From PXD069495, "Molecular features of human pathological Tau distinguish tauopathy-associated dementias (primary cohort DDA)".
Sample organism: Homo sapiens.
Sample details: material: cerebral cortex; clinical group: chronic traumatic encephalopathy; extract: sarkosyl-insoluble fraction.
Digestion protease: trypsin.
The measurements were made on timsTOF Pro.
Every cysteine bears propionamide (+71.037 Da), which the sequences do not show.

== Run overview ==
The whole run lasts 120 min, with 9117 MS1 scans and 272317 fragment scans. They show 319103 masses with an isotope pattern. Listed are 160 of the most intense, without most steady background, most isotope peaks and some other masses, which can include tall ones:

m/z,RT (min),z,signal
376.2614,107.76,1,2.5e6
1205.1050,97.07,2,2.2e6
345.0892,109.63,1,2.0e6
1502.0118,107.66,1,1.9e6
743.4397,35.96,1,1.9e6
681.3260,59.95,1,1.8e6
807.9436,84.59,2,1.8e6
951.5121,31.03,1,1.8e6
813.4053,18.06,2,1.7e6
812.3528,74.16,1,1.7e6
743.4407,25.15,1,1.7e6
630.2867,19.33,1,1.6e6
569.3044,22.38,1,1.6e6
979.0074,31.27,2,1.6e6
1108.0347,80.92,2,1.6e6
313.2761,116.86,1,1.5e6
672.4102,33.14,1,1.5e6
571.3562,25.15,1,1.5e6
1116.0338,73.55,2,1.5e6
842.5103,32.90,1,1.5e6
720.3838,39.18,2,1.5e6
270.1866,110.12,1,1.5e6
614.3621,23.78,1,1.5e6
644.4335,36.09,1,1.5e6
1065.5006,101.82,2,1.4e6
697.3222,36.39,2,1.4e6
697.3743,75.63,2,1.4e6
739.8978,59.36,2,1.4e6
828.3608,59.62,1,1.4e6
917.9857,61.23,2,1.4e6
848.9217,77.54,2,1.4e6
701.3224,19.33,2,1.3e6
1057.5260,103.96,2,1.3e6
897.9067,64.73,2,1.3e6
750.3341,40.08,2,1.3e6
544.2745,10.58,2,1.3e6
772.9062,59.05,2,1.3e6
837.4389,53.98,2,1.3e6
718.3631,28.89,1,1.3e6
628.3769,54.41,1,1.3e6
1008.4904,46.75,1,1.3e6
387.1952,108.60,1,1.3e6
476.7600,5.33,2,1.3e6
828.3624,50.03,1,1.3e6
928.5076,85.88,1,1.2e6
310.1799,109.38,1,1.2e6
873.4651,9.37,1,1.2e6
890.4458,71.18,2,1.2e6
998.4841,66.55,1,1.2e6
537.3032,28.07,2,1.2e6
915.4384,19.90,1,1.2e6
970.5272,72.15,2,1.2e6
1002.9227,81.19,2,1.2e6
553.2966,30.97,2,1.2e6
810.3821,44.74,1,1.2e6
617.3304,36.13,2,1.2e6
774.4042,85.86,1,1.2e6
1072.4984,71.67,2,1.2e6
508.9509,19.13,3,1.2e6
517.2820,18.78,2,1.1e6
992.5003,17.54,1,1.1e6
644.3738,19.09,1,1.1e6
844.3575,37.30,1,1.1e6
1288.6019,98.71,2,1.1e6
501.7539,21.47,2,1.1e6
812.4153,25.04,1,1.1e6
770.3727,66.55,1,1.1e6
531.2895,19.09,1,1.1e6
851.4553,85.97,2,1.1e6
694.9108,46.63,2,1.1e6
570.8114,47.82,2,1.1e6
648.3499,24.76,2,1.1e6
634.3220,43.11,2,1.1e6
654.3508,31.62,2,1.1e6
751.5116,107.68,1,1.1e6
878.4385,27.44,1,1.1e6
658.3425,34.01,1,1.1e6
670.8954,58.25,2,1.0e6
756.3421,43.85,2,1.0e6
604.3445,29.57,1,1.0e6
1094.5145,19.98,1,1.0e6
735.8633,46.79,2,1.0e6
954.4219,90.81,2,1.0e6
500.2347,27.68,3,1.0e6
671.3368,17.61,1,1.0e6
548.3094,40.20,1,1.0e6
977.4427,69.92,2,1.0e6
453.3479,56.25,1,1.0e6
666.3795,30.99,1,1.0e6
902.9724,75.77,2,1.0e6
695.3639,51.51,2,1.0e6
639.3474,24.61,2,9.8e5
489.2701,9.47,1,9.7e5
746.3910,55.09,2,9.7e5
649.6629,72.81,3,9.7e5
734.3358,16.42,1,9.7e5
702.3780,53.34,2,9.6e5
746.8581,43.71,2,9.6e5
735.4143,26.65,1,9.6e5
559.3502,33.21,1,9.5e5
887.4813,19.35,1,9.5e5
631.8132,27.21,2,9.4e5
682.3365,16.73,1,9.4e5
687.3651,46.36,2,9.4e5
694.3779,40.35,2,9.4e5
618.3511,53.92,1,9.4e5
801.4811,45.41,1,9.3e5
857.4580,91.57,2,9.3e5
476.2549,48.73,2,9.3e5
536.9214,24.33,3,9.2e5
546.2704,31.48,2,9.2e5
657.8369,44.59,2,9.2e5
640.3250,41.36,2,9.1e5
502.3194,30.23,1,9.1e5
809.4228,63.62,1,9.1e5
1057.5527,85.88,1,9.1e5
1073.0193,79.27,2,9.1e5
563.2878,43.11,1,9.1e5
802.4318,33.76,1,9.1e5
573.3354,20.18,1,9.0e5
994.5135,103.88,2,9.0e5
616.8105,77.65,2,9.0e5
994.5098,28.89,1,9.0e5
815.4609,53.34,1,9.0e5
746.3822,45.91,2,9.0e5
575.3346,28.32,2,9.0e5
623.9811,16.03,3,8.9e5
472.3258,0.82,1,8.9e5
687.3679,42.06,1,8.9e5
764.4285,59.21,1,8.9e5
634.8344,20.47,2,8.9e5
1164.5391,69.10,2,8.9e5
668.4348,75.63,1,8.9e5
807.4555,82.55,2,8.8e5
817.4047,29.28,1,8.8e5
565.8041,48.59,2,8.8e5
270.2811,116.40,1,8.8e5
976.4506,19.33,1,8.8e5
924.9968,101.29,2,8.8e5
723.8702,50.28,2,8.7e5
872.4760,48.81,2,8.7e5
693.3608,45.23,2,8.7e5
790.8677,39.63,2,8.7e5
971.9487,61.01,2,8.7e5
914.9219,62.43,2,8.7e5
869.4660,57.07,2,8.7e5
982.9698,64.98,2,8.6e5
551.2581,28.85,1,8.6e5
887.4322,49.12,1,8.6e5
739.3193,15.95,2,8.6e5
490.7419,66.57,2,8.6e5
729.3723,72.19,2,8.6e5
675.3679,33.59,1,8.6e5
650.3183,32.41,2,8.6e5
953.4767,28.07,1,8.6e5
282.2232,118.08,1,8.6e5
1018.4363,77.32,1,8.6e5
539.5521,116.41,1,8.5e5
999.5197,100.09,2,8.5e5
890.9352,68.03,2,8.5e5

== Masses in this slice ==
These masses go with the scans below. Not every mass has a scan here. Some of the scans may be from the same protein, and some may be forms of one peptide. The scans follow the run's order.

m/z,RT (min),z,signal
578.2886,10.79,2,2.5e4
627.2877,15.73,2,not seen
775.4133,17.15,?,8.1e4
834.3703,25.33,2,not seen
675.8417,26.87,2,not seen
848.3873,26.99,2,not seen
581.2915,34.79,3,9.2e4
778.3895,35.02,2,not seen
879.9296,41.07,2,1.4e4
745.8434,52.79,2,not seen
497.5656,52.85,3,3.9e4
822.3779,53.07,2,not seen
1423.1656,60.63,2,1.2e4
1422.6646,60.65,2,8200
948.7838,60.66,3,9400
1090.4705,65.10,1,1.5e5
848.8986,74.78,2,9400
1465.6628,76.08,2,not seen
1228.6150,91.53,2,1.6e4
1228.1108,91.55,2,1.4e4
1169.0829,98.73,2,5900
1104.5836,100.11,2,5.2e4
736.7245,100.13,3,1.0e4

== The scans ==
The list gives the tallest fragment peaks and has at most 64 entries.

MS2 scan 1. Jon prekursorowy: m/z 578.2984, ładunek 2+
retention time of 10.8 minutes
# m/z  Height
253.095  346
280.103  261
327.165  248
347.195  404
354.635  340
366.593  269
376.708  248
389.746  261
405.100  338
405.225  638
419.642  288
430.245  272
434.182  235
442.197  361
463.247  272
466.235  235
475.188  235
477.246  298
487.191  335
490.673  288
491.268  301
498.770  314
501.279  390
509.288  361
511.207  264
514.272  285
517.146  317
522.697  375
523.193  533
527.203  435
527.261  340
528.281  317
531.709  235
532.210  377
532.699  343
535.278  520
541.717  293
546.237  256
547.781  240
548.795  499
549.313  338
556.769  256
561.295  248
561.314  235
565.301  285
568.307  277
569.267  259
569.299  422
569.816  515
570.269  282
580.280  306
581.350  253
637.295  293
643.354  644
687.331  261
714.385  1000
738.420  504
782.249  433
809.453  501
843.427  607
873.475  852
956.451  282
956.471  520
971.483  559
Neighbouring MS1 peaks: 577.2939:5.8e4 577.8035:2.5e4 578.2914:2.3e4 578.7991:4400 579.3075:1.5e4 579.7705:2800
Suggested sequence: SPQEAAAAPGTR (99%)
Protein: CRACD-like protein (CRACDL, Q6NV74)
Identified fragments: y_4 = 430.245; y_5 +A = 501.279; y_7 +AA = 643.354; y_8 +A = 714.385; y_9 +E = 843.427; y_10 +Q = 971.483; b_4 = 442.197; y_10-H2O++ = 477.246; b_7-H2O = 637.295

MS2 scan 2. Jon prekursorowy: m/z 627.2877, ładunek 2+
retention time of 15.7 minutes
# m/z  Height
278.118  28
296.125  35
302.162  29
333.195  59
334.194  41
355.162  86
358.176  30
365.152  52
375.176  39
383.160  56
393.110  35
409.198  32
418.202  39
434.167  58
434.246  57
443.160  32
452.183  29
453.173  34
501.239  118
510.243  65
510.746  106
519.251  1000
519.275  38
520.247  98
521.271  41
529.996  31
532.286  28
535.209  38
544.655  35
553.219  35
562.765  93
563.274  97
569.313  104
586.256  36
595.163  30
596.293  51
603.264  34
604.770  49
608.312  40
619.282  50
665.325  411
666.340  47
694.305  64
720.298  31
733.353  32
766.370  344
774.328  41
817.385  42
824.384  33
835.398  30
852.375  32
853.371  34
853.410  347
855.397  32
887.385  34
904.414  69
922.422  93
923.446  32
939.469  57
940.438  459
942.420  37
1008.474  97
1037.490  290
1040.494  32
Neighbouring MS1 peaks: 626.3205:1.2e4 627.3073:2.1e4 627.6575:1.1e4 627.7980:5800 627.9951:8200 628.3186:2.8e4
Suggested sequence: ESPSSTGSSTWK (99%)
Protein: CRACD-like protein (CRACDL, Q6NV74)
Identified fragments: y_2 +WK = 333.195; y_3 +T = 434.246; y_4 +S = 521.271; y_5 +S = 608.312; y_6 +G = 665.325; y_7 +T = 766.370; y_8 +S = 853.410; y_9 +S = 940.438; y_10 +P = 1037.490; y_10++ = 519.251; y_11++ +S = 562.765; y_7-NH3++ = 375.176; y_8-H2O = 835.398; y_8-H2O++ = 418.202; y_9-H2O = 922.422; y_10-H2O++ = 510.243; b_3-H2O = 296.125; b_4-H2O = 383.160

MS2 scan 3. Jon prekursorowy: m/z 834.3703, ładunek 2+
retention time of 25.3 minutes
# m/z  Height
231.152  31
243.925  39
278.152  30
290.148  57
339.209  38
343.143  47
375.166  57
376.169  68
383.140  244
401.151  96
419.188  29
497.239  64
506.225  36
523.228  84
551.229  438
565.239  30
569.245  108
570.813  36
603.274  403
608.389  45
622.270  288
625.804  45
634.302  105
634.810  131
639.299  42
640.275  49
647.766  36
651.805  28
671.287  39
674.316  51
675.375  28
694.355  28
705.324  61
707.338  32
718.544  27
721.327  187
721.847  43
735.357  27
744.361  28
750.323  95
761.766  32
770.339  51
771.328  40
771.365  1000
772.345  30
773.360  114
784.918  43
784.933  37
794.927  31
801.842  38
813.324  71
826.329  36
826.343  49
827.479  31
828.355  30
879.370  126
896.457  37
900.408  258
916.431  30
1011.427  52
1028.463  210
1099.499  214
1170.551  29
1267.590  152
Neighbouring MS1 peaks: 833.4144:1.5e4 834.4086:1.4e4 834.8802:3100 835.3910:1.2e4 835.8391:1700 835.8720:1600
Suggested sequence: EPCPAAQEPAPSEDR (99%)
Protein: CRACD-like protein (CRACDL, Q6NV74)
Identified fragments: y_2 +DR = 290.148; y_3 +E = 419.188; y_4 +S = 506.225; y_5 +P = 603.274; y_6 +A = 674.316; y_7 +P = 771.365; y_8 +E = 900.408; y_9 +Q = 1028.463; y_10 +A = 1099.499; y_11 +A = 1170.551; y_12 +P = 1267.590; y_12++ = 634.302; y_13++ +C = 721.327; b_3 +EPC = 401.151; b_5 +PA = 569.245; b_6 +A = 640.275; y_9-NH3 = 1011.427; b_3-H2O = 383.140; b_5-H2O = 551.229; b_6-H2O = 622.270; b_7-H2O = 750.323; b_8-H2O = 879.370; int(CPA) = 343.143; int(PAAQE) = 497.239

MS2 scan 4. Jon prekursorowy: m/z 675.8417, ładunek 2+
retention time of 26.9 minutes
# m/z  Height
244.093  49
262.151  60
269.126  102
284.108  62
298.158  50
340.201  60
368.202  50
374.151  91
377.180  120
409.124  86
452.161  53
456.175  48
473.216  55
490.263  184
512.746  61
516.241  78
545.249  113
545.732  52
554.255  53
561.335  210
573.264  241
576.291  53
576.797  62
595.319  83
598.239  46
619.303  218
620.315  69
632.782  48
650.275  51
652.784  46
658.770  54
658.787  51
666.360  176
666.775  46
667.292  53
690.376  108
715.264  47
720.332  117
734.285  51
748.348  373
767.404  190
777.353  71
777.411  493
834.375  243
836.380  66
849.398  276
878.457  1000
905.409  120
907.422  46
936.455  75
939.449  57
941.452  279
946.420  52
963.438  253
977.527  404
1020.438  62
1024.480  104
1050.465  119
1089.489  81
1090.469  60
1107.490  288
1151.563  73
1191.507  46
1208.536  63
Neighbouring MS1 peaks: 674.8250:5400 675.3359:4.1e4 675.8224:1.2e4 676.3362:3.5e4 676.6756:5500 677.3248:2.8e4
Suggested sequence: AGACVTSESTVVR (99%)
Protein: Protein adenylyltransferase SelO, mitochondrial (SELENOO, Q9BVL4)
Identified fragments: y_5 = 561.335; y_6 +E = 690.376; y_7 +S = 777.411; y_8 +T = 878.457; y_9 +V = 977.527; y_10 +C = 1151.563; y_10++ = 576.291; b_4 = 374.151; b_5 +V = 473.216; y_10++ isotope = 576.797
Apparently also in the isolation window: DSQDAGGFGPEDR [z=2] - y_4 = 516.241; y_5 = 573.264; y_6 = 720.332; y_7 = 777.353; y_8 = 834.375; y_9 = 905.409; y_10 = 1020.438

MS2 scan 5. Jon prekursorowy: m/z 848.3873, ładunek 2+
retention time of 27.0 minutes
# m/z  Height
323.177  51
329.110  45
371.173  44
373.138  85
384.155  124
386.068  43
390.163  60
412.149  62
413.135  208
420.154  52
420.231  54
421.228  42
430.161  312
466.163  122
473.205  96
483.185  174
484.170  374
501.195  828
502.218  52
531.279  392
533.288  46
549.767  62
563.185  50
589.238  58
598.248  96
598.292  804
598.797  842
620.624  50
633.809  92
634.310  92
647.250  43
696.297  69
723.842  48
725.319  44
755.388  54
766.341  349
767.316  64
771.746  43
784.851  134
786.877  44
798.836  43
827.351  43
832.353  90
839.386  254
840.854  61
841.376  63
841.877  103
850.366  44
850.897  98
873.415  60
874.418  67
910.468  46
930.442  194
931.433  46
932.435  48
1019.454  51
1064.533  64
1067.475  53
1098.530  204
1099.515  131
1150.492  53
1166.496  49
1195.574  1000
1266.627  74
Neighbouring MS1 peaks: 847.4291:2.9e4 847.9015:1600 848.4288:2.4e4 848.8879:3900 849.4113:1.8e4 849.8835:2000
Suggested sequence: QDGEAPPAGPCAPATDK (90%)
Protein: CRACD-like protein (CRACDL, Q6NV74)
Identified fragments: y_5 = 531.279; y_8 +PCA = 873.415; y_9 +G = 930.442; y_11 +PA = 1098.530; y_11++ = 549.767; y_12 +P = 1195.574; y_12++ = 598.292; y_13 +A = 1266.627; y_13++ = 633.809; b_4 = 430.161; b_5 +A = 501.195; b_6 +P = 598.248; b_8 +PA = 766.341; b_4-H2O = 412.149; b_4-NH3 = 413.135; b_5-H2O = 483.185; b_5-NH3 = 484.170; p-H2O++ = 839.386; int(DGEA) = 373.138; y_12++ isotope = 598.797; y_13++ isotope = 634.310; y_8 isotope = 874.418

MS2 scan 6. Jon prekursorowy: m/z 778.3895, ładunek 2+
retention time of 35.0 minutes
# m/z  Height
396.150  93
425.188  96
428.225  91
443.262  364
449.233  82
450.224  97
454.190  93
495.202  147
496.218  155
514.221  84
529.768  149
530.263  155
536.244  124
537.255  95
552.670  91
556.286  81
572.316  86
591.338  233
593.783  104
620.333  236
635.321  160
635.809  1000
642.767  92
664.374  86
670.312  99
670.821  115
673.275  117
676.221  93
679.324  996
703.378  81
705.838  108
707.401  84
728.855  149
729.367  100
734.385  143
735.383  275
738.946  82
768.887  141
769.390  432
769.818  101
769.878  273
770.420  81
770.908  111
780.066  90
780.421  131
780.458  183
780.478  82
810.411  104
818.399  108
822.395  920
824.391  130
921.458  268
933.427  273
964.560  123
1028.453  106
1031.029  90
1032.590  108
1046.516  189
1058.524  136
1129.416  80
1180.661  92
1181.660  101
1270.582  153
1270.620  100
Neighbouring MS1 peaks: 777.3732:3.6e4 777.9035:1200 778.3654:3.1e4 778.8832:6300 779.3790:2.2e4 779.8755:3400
Suggested sequence: VVSPDHVSDSTVSAR (99%)
Protein: CRACD-like protein (CRACDL, Q6NV74)
Identified fragments: y_6 = 620.333; y_8 +SD = 822.395; y_9 +V = 921.458; y_10 +H = 1058.524; y_10++ = 529.768; y_12 +PD = 1270.620; y_12++ = 635.809; y_13++ +S = 679.324; y_14++ +V = 728.855; b_6 = 635.321; b_7 +V = 734.385; y_13-H2O++ = 670.312; p-H2O++ = 769.390; p-NH3++ = 769.878; int(PDHVS) = 536.244

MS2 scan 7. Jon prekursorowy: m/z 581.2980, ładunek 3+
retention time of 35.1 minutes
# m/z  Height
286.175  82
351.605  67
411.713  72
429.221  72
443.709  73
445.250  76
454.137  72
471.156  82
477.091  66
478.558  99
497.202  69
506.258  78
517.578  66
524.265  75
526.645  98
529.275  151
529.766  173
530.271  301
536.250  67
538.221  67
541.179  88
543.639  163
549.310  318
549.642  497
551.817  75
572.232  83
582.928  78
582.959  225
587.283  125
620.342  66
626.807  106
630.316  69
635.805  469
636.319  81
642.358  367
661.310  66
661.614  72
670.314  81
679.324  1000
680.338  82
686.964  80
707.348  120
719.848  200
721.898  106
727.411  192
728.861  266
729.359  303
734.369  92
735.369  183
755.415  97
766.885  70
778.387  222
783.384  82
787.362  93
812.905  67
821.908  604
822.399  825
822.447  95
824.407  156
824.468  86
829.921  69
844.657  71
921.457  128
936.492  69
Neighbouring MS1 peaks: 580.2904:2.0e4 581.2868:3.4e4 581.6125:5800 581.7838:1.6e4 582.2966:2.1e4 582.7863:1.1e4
Against scan 6, the neutral mass is about 186.11 Da heavier. The peaks in common include that scan's y_6, y_8, y_9, y_10++, y_12++, y_13++ and y_14++.
Suggested sequence: VSVVSPDHVSDSTVSAR (99%)
Protein: CRACD-like protein (CRACDL, Q6NV74)
Identified fragments: y_6 = 620.342; y_7 +D = 735.369; y_8 +S = 822.399; y_9 +V = 921.457; y_10++ +H = 529.766; y_11++ +D = 587.283; y_12++ +P = 635.805; y_13++ +S = 679.324; y_14++ +V = 728.861; y_15++ +V = 778.387; y_16++ +S = 821.908; b_3 +VSV = 286.175; y_12-H2O++ = 626.807; y_13-H2O++ = 670.314; y_14-H2O++ = 719.848; y_16-H2O++ = 812.905; int(PDHVS) = 536.250; y_14++ isotope = 729.359

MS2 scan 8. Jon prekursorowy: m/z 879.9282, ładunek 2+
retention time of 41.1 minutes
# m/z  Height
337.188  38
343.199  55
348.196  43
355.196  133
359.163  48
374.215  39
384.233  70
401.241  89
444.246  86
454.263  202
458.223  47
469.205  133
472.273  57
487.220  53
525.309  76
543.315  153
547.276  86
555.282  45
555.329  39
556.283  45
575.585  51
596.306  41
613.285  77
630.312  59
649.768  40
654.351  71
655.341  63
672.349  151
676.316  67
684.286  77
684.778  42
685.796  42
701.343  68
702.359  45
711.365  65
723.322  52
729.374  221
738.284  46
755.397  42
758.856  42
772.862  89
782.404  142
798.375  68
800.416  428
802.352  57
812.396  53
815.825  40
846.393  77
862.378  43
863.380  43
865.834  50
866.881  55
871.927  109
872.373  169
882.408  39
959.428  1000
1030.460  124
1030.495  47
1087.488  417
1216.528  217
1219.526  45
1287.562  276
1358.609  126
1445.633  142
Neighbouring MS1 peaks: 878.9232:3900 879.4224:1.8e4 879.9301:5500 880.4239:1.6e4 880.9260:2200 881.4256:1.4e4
Suggested sequence: TLVSAAEGAPGEEAEAEK (99%)
Protein: Amphiphysin (AMPH, P49418)
Identified fragments: y_5 = 547.276; y_6 +E = 676.316; y_8 +GE = 862.378; y_9 +P = 959.428; y_10 +A = 1030.460; y_11 +G = 1087.488; y_12 +E = 1216.528; y_13 +A = 1287.562; y_14 +A = 1358.609; y_15 +S = 1445.633; y_15++ = 723.322; y_16++ +V = 772.862; b_4 = 401.241; b_5 +A = 472.273; b_6 +A = 543.315; b_7 +E = 672.349; b_8 +G = 729.374; b_9 +A = 800.416; y_4-H2O = 458.223; b_5-H2O = 454.263; b_6-H2O = 525.309; b_7-H2O = 654.351; b_8-H2O = 711.365; b_9-H2O = 782.404; y_8 isotope = 863.380

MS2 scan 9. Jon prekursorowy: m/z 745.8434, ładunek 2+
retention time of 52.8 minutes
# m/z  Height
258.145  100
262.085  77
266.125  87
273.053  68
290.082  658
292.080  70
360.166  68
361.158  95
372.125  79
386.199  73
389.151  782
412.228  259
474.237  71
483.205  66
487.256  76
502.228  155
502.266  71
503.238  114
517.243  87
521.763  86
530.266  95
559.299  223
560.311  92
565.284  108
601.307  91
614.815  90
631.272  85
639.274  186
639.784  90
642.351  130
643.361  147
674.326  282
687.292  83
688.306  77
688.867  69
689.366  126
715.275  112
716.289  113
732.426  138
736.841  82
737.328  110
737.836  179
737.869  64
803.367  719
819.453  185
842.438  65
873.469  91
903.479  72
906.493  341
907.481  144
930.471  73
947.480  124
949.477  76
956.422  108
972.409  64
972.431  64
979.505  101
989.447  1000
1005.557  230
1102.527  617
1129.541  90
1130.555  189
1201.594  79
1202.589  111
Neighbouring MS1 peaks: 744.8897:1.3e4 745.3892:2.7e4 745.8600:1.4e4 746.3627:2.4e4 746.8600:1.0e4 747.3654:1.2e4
Suggested sequence: CDVLWEDFHQK (99%)
Protein: Amphiphysin (AMPH, P49418)
Identified fragments: y_3 +HQK = 412.228; y_4 +F = 559.299; y_5 +D = 674.326; y_6 +E = 803.367; y_7 +W = 989.447; y_8 +L = 1102.527; y_9 +V = 1201.594; y_9++ = 601.307; b_2 +CD = 290.082; b_3 +V = 389.151; b_4 +L = 502.228; b_5 +W = 688.306; y_2-NH3 = 258.145; y_7-NH3 = 972.431; a_2 = 262.085; a_3 = 361.158; a_4 = 474.237; p-H2O++ = 736.841; p-NH3++ = 737.328; int(HQ) = 266.125; y_9 isotope = 1202.589

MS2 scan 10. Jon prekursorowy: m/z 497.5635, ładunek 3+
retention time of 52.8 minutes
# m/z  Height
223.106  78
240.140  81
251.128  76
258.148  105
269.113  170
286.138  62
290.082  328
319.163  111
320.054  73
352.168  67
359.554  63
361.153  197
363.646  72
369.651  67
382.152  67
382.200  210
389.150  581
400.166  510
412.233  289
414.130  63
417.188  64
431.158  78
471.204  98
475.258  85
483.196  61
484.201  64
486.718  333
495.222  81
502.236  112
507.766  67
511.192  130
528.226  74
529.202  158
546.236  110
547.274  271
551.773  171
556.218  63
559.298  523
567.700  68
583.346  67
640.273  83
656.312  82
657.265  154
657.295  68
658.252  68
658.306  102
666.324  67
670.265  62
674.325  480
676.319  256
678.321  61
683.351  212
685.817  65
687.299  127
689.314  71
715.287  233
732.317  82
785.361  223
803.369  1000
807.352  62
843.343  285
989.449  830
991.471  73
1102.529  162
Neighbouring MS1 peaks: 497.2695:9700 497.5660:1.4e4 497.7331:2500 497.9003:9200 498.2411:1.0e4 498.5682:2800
The same neutral mass as scan 9, at another charge and at about the same time. Recurring here: scan 9's b_3, b_4, y_3, y_4, y_5, y_6, y_7 and y_8.
Suggested sequence: CDVLWEDFHQK (99%)
Protein: Amphiphysin (AMPH, P49418)
Identified fragments: y_3 +HQK = 412.233; y_4 +F = 559.298; y_5 +D = 674.325; y_6 +E = 803.369; y_7 +W = 989.449; y_7++ = 495.222; y_8 +L = 1102.529; y_8++ = 551.773; b_2 +CD = 290.082; b_3 +V = 389.150; b_4 +L = 502.236; y_2-NH3 = 258.148; y_5-H2O = 656.312; y_5-NH3 = 657.295; y_6-H2O = 785.361; y_7-NH3++ = 486.718; a_3 = 361.153; int(WED) = 431.158; int(EDFH) = 529.202
Apparently also in the isolation window: IVHAFDMEDLGDK [z=3] - y_3 = 319.163; y_5 = 547.274; y_6 = 676.319; b_6 = 683.351; y_7 = 807.352

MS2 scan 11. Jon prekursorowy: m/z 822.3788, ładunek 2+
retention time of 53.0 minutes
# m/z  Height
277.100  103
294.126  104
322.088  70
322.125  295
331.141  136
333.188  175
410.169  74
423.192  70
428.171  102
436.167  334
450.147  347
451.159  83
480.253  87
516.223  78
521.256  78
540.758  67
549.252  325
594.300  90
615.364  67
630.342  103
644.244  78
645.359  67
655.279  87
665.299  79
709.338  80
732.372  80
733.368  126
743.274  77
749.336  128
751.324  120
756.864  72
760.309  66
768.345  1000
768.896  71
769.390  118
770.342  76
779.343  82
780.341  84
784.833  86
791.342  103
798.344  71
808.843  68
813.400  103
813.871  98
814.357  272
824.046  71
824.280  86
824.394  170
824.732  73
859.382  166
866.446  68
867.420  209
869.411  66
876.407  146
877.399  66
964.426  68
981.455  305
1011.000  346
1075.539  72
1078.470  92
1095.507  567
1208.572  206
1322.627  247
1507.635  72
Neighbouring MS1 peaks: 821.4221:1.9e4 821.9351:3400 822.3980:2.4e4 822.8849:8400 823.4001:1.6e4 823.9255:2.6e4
Suggested sequence: FCNINNVCNFASR (99%)
Protein: Collagen alpha-1(IV) chain (COL4A1, P02462) (or a close relative)
Identified fragments: y_3 +ASR = 333.188; y_4 +F = 480.253; y_5 +N = 594.300; y_6 +C = 768.345; y_7 +V = 867.420; y_8 +N = 981.455; y_9 +N = 1095.507; y_10 +I = 1208.572; y_11 +N = 1322.627; b_2 +FC = 322.125; b_3 +N = 436.167; b_4 +I = 549.252; b_7 +NNV = 876.407; y_6-NH3 = 751.324; y_8-NH3 = 964.426; y_9-NH3 = 1078.470; b_6-NH3 = 760.309; b_7-NH3 = 859.382; a_2 = 294.126; a_4 = 521.256; p-NH3++ = 813.871; int(CNIN) = 516.223

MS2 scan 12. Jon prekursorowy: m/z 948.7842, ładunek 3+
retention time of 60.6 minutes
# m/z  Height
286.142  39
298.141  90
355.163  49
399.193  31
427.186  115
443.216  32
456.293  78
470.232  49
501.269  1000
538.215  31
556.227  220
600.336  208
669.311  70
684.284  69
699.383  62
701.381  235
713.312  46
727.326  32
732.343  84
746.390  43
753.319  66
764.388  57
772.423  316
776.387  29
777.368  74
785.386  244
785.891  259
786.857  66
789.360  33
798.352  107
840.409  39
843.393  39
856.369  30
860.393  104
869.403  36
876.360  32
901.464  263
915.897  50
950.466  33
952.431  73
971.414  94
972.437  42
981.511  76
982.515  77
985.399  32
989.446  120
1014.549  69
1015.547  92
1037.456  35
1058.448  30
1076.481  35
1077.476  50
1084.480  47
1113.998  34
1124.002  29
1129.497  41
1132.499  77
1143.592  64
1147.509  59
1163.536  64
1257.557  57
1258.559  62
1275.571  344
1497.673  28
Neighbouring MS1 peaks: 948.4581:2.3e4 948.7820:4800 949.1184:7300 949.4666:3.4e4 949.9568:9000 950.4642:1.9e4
Suggested sequence: IGTETTEGAESAQPEAEELEATVPQEK (99%)
Protein: Amphiphysin (AMPH, P49418)
Identified fragments: y_4 = 501.269; y_5 +V = 600.336; y_6 +T = 701.381; y_7 +A = 772.423; y_8 +E = 901.464; y_9 +L = 1014.549; y_10 +E = 1143.592; y_14++ = 785.386; b_7 = 732.343; b_8 +G = 789.360; b_9 +A = 860.393; b_10 +E = 989.446; b_11 +S = 1076.481; b_12 +A = 1147.509; b_13 +Q = 1275.571; y_14-H2O++ = 776.387; y_15-H2O++ = 840.409; y_22-NH3++ = 1163.536; b_12-H2O = 1129.497; b_13-H2O = 1257.557; b_13-NH3 = 1258.559; int(PEA) = 298.141; int(QPE) = 355.163; int(PEAE) = 427.186; int(AEEL) = 443.216; int(PEAEE) = 556.227; int(PEAEEL) = 669.311; y_14++ isotope = 785.891

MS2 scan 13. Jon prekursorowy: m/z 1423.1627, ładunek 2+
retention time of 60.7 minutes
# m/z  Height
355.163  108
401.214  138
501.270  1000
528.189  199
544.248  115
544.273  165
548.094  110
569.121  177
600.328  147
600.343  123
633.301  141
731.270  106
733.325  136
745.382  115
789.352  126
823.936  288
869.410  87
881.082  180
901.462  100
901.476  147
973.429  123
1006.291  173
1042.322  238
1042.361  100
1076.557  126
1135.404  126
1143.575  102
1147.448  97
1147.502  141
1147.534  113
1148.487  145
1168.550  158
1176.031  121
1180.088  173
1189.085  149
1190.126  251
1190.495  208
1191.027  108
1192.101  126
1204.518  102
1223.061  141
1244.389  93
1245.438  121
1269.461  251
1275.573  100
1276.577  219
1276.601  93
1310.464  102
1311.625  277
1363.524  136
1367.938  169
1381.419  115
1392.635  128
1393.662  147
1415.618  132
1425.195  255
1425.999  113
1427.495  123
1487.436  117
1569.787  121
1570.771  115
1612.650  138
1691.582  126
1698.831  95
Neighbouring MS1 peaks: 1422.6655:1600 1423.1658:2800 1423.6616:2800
Suggested sequence: IGTETTEGAESAQPEAEELEATVPQEK with an M+1 precursor (55%); alternatively IGTETTEGAESAQ[Deamidated]PEAEELEATVPQEK (15%)
Protein: Amphiphysin (AMPH, P49418), if the peptide is right
Identified fragments under the best match: y_4 = 501.270; y_5 +V = 600.328; y_8 +EAT = 901.462; y_10 +EL = 1143.575; y_14 = 1569.787; b_8 = 789.352; b_12 = 1147.502; b_13 +Q = 1275.573; b_13 isotope = 1276.577

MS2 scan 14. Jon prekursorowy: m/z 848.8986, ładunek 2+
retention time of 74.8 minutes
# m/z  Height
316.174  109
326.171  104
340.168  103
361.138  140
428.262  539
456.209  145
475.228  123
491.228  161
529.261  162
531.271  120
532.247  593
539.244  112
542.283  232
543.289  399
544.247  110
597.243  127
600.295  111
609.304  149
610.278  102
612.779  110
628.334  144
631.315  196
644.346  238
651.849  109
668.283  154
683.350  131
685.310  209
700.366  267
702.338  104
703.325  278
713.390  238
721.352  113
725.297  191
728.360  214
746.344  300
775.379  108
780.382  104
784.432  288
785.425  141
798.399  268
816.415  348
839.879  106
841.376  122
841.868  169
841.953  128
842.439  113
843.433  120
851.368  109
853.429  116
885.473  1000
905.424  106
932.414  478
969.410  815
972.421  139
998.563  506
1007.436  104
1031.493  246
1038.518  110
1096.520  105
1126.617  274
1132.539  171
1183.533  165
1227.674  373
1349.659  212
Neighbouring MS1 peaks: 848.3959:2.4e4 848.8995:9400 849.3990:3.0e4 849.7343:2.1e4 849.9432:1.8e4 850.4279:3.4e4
Suggested sequence: LLAEDWPFGAEM[Oxidation]CK (90%)
Protein: Endothelin receptor type B (EDNRB, P24530)
Identified fragments: y_4 = 597.243; y_5 +A = 668.283; y_6 +G = 725.297; y_8 +PF = 969.410; b_5 = 542.283; b_6 +W = 728.360; y_8-CH4SO = 905.424; a_6 = 700.366; p-H2O++ = 839.879

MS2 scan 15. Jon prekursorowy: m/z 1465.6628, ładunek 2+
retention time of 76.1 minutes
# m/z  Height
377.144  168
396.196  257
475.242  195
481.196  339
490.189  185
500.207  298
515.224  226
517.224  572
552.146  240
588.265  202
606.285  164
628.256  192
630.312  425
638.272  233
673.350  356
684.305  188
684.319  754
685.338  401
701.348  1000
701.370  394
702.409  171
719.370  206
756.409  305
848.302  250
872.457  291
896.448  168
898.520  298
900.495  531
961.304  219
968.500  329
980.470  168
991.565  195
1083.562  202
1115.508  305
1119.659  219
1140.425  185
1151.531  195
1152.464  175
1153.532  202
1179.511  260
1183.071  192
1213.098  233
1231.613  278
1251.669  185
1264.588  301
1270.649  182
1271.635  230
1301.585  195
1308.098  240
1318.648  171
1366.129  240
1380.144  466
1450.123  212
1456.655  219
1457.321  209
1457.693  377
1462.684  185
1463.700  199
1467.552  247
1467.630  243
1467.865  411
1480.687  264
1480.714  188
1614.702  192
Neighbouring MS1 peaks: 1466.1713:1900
Suggested sequence: ISDNSLAPVADFSYPAESSSCLDNSAAK (90%)
Protein: CRACD-like protein (CRACDL, Q6NV74)
Identified fragments: y_11 = 1153.532; y_21++ = 1115.508; y_25++ = 1308.098; b_5 = 517.224; b_6 +L = 630.312; b_7 +A = 701.348; b_10 +PVA = 968.500; b_14 = 1480.687; y_6-NH3 = 588.265; b_5-NH3 = 500.207; b_7-NH3 = 684.319; b_14-H2O = 1462.684; a_7 = 673.350; p-H2O++ = 1456.655

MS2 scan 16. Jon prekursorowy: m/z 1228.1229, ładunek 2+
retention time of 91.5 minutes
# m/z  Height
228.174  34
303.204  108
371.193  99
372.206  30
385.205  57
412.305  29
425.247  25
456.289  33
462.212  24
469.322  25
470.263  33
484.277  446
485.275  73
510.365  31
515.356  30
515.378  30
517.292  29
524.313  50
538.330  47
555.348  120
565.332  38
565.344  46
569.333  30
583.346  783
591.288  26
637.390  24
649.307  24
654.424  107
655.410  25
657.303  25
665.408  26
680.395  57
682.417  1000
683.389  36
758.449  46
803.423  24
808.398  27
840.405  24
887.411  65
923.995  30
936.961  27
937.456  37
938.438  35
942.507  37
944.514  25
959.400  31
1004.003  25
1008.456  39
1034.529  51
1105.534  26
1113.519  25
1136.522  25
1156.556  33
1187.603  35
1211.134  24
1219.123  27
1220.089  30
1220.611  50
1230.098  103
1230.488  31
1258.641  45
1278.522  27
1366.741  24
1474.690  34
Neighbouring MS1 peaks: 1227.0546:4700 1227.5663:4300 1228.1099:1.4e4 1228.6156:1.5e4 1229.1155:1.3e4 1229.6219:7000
Suggested sequence: GDVVLVVPSDSEADQDAGWLVGVK (90%)
Protein: Amphiphysin (AMPH, P49418)
Identified fragments: y_3 +GVK = 303.204; y_5 +LV = 515.356; y_7 +GW = 758.449; y_9 +DA = 944.514; y_11 +DQ = 1187.603; y_12 +A = 1258.641; y_14 +SE = 1474.690; y_17++ +PSD = 887.411; y_18++ +V = 936.961; b_4 = 371.193; b_5 +L = 484.277; b_6 +V = 583.346; b_7 +V = 682.417; y_20-NH3++ = 1034.529; b_6-H2O = 565.332; a_6 = 555.348; p-H2O++ = 1219.123; y_18++ isotope = 937.456

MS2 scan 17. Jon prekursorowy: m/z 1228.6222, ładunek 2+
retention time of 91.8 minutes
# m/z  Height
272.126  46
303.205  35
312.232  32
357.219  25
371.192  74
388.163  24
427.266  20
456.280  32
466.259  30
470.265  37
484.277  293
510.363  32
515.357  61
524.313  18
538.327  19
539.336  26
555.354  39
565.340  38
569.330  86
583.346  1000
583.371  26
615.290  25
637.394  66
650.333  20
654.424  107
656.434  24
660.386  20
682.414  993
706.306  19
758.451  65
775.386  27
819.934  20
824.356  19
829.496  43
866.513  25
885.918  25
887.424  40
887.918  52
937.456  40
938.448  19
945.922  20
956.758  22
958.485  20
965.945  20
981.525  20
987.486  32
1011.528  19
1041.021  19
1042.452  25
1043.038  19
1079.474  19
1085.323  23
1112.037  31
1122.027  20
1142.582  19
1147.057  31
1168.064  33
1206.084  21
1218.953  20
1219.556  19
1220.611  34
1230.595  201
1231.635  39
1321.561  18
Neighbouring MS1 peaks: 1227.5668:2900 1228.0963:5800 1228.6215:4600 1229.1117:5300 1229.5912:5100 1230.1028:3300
Suggested sequence: GDVVLVVPSDSEADQDAGWLVGVK with an M+1 precursor (75%); alternatively GDVVLVVPSDSEADQ[Deamidated]DAGWLVGVK (10%)
Protein: Amphiphysin (AMPH, P49418)
Identified fragments under the best match: y_3 +GVK = 303.205; y_5 +LV = 515.357; y_7 +GW = 758.451; y_8 +A = 829.496; y_17++ = 887.424; y_20++ +LVV = 1043.038; b_3 +GDV = 272.126; b_4 +V = 371.192; b_5 +L = 484.277; b_6 +V = 583.346; b_7 +V = 682.414; b_9 +PS = 866.513; b_10 +D = 981.525; b_5-H2O = 466.259; b_6-H2O = 565.340; a_5 = 456.280; a_6 = 555.354; a_7 = 654.424; int(VVL) = 312.232; y_17++ isotope = 887.918

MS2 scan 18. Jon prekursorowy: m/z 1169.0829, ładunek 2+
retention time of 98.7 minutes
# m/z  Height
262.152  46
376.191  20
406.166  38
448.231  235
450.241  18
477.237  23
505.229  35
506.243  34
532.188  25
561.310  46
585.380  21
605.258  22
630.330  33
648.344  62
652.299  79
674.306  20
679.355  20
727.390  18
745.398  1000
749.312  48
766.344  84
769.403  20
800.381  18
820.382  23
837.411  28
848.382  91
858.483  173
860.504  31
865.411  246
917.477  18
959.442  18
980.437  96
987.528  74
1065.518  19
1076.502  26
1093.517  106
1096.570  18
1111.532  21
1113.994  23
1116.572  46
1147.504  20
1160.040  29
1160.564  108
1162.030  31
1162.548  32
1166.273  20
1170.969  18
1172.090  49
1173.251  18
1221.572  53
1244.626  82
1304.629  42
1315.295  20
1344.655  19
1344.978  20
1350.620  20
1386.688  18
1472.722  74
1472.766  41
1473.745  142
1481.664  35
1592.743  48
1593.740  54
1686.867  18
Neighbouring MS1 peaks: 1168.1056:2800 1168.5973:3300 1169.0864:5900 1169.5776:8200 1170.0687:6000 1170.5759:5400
Suggested sequence: VFEEFNVDLQEELPSLWSR (99%)
Protein: Amphiphysin (AMPH, P49418)
Identified fragments: y_2 +SR = 262.152; y_3 +W = 448.231; y_4 +L = 561.310; y_5 +S = 648.344; y_6 +P = 745.398; y_7 +L = 858.483; y_8 +E = 987.528; y_9 +E = 1116.572; y_10 +Q = 1244.626; y_11++ +L = 679.355; y_12 +D = 1472.722; b_3 +VFE = 376.191; b_4 +E = 505.229; b_5 +F = 652.299; b_6 +N = 766.344; b_7 +V = 865.411; b_8 +D = 980.437; b_9 +L = 1093.517; b_10 +Q = 1221.572; b_11 +E = 1350.620; b_13 +EL = 1592.743; y_5-H2O = 630.330; y_6-H2O = 727.390; b_6-NH3 = 749.312; b_7-NH3 = 848.382; b_9-NH3 = 1076.502; a_4 = 477.237; a_7 = 837.411; a_9 = 1065.518; p-NH3++ = 1160.564; b_13 isotope = 1593.740

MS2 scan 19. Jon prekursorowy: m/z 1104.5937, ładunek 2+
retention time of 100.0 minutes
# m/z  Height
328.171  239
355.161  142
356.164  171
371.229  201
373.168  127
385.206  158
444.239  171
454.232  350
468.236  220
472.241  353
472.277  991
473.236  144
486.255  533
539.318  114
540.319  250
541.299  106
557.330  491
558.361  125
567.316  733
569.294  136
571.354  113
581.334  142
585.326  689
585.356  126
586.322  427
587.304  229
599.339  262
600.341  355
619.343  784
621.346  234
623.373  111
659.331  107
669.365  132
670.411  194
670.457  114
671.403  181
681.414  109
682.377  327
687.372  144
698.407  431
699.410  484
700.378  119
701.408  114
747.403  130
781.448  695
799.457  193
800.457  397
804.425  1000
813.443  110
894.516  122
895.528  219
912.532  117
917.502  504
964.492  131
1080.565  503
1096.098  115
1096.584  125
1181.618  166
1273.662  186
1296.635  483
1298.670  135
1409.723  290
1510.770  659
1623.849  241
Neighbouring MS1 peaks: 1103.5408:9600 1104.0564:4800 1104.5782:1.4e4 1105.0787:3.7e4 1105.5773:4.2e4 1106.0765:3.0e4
Suggested sequence: LVDGSLLTLDTYLGQFPDIK (99%)
Protein: Amphiphysin (AMPH, P49418)
Identified fragments: y_4 = 472.277; y_5 +F = 619.343; y_6 +Q = 747.403; y_7 +G = 804.425; y_8 +L = 917.502; y_9 +Y = 1080.565; y_10 +T = 1181.618; y_11 +D = 1296.635; y_12 +L = 1409.723; y_13 +T = 1510.770; y_14 +L = 1623.849; b_4 = 385.206; b_5 +S = 472.241; b_6 +L = 585.326; b_7 +L = 698.407; b_8 +T = 799.457; b_9 +L = 912.532; b_5-H2O = 454.232; b_6-H2O = 567.316; b_8-H2O = 781.448; b_9-H2O = 894.516; b_12-H2O = 1273.662; a_6 = 557.330; a_7 = 670.411; p-NH3++ = 1096.098; int(GSLL) = 371.229; int(DGSL) = 373.168; int(FPDI) = 473.236

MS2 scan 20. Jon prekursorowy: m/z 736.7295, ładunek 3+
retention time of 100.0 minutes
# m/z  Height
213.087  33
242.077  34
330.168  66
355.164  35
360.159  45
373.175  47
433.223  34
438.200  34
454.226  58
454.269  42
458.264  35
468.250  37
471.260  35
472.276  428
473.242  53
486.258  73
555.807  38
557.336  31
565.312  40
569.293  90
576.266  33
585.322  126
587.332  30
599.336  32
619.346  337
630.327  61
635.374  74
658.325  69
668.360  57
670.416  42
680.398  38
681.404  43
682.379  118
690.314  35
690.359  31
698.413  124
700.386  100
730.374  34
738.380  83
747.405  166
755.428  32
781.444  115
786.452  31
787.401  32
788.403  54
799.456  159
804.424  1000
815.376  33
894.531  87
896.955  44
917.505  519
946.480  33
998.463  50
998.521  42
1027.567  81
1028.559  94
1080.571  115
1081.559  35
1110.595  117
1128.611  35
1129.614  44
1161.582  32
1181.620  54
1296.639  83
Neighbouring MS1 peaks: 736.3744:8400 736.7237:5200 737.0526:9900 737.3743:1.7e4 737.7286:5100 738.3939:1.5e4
Same neutral mass as scan 19, in a different charge state and at about the same time. Shared peaks include scan 19's y_4, y_5, y_6, y_7, y_8, y_9, y_10 and y_11.
Suggested sequence: LVDGSLLTLDTYLGQFPDIK (99%)
Protein: Amphiphysin (AMPH, P49418)
Identified fragments: y_4 = 472.276; y_5 +F = 619.346; y_6 +Q = 747.405; y_7 +G = 804.424; y_8 +L = 917.505; y_9 +Y = 1080.571; y_10 +T = 1181.620; y_11 +D = 1296.639; y_18++ = 998.521; b_6 = 585.322; b_7 +L = 698.413; b_8 +T = 799.456; b_10 +LD = 1027.567; b_11 +T = 1128.611; y_4-H2O = 454.269; y_6-NH3 = 730.374; y_7-NH3 = 787.401; b_5-H2O = 454.226; b_7-H2O = 680.398; b_8-H2O = 781.444; b_9-H2O = 894.531; b_11-H2O = 1110.595; a_7 = 670.416; int(PD) = 213.087; int(TLD) = 330.168; int(FPDI) = 473.242; b_11 isotope = 1129.614

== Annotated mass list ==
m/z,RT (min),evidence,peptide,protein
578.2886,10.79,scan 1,SPQEAAAAPGTR,CRACDL
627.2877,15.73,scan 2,ESPSSTGSSTWK,CRACDL
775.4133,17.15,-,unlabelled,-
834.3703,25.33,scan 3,EPCPAAQEPAPSEDR,CRACDL
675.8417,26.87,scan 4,AGACVTSESTVVR,SELENOO
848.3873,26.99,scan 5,QDGEAPPAGPCAPATDK,CRACDL
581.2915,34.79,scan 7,VSVVSPDHVSDSTVSAR,CRACDL
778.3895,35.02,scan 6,VVSPDHVSDSTVSAR,CRACDL
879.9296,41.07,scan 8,TLVSAAEGAPGEEAEAEK,AMPH
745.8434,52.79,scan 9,CDVLWEDFHQK,AMPH
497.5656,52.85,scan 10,CDVLWEDFHQK,AMPH
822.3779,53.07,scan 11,FCNINNVCNFASR,COL4A1 (or a close relative)
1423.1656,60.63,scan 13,IGTETTEGAESAQPEAEELEATVPQEK with an M+1 precursor (uncertain),"AMPH, if the peptide is right"
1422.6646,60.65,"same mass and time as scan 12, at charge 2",IGTETTEGAESAQPEAEELEATVPQEK,AMPH
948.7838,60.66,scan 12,IGTETTEGAESAQPEAEELEATVPQEK,AMPH
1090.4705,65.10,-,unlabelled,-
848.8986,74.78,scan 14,LLAEDWPFGAEM[Oxidation]CK,EDNRB
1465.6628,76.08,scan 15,ISDNSLAPVADFSYPAESSSCLDNSAAK,CRACDL
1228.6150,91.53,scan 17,GDVVLVVPSDSEADQDAGWLVGVK with an M+1 precursor (uncertain),AMPH
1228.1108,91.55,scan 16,GDVVLVVPSDSEADQDAGWLVGVK,AMPH
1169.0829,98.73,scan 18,VFEEFNVDLQEELPSLWSR,AMPH
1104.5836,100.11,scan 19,LVDGSLLTLDTYLGQFPDIK,AMPH
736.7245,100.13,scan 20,LVDGSLLTLDTYLGQFPDIK,AMPH

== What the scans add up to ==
- Scans 1, 2, 3, 5, 6, 7 and 15: 7 peptides of CRACD-like protein (CRACDL, Q6NV74). These scans cover residues 44-55, 181-225, 371-387 and 653-679 of its 962 residues.
- Scans 8, 9, 10, 12, 16, 17, 18, 19 and 20: 6 peptides of Amphiphysin (AMPH, P49418). These scans cover residues 102-132, 179-197, 479-496, 512-538 and 646-669 of its 695 residues. Scan 13 may belong here too.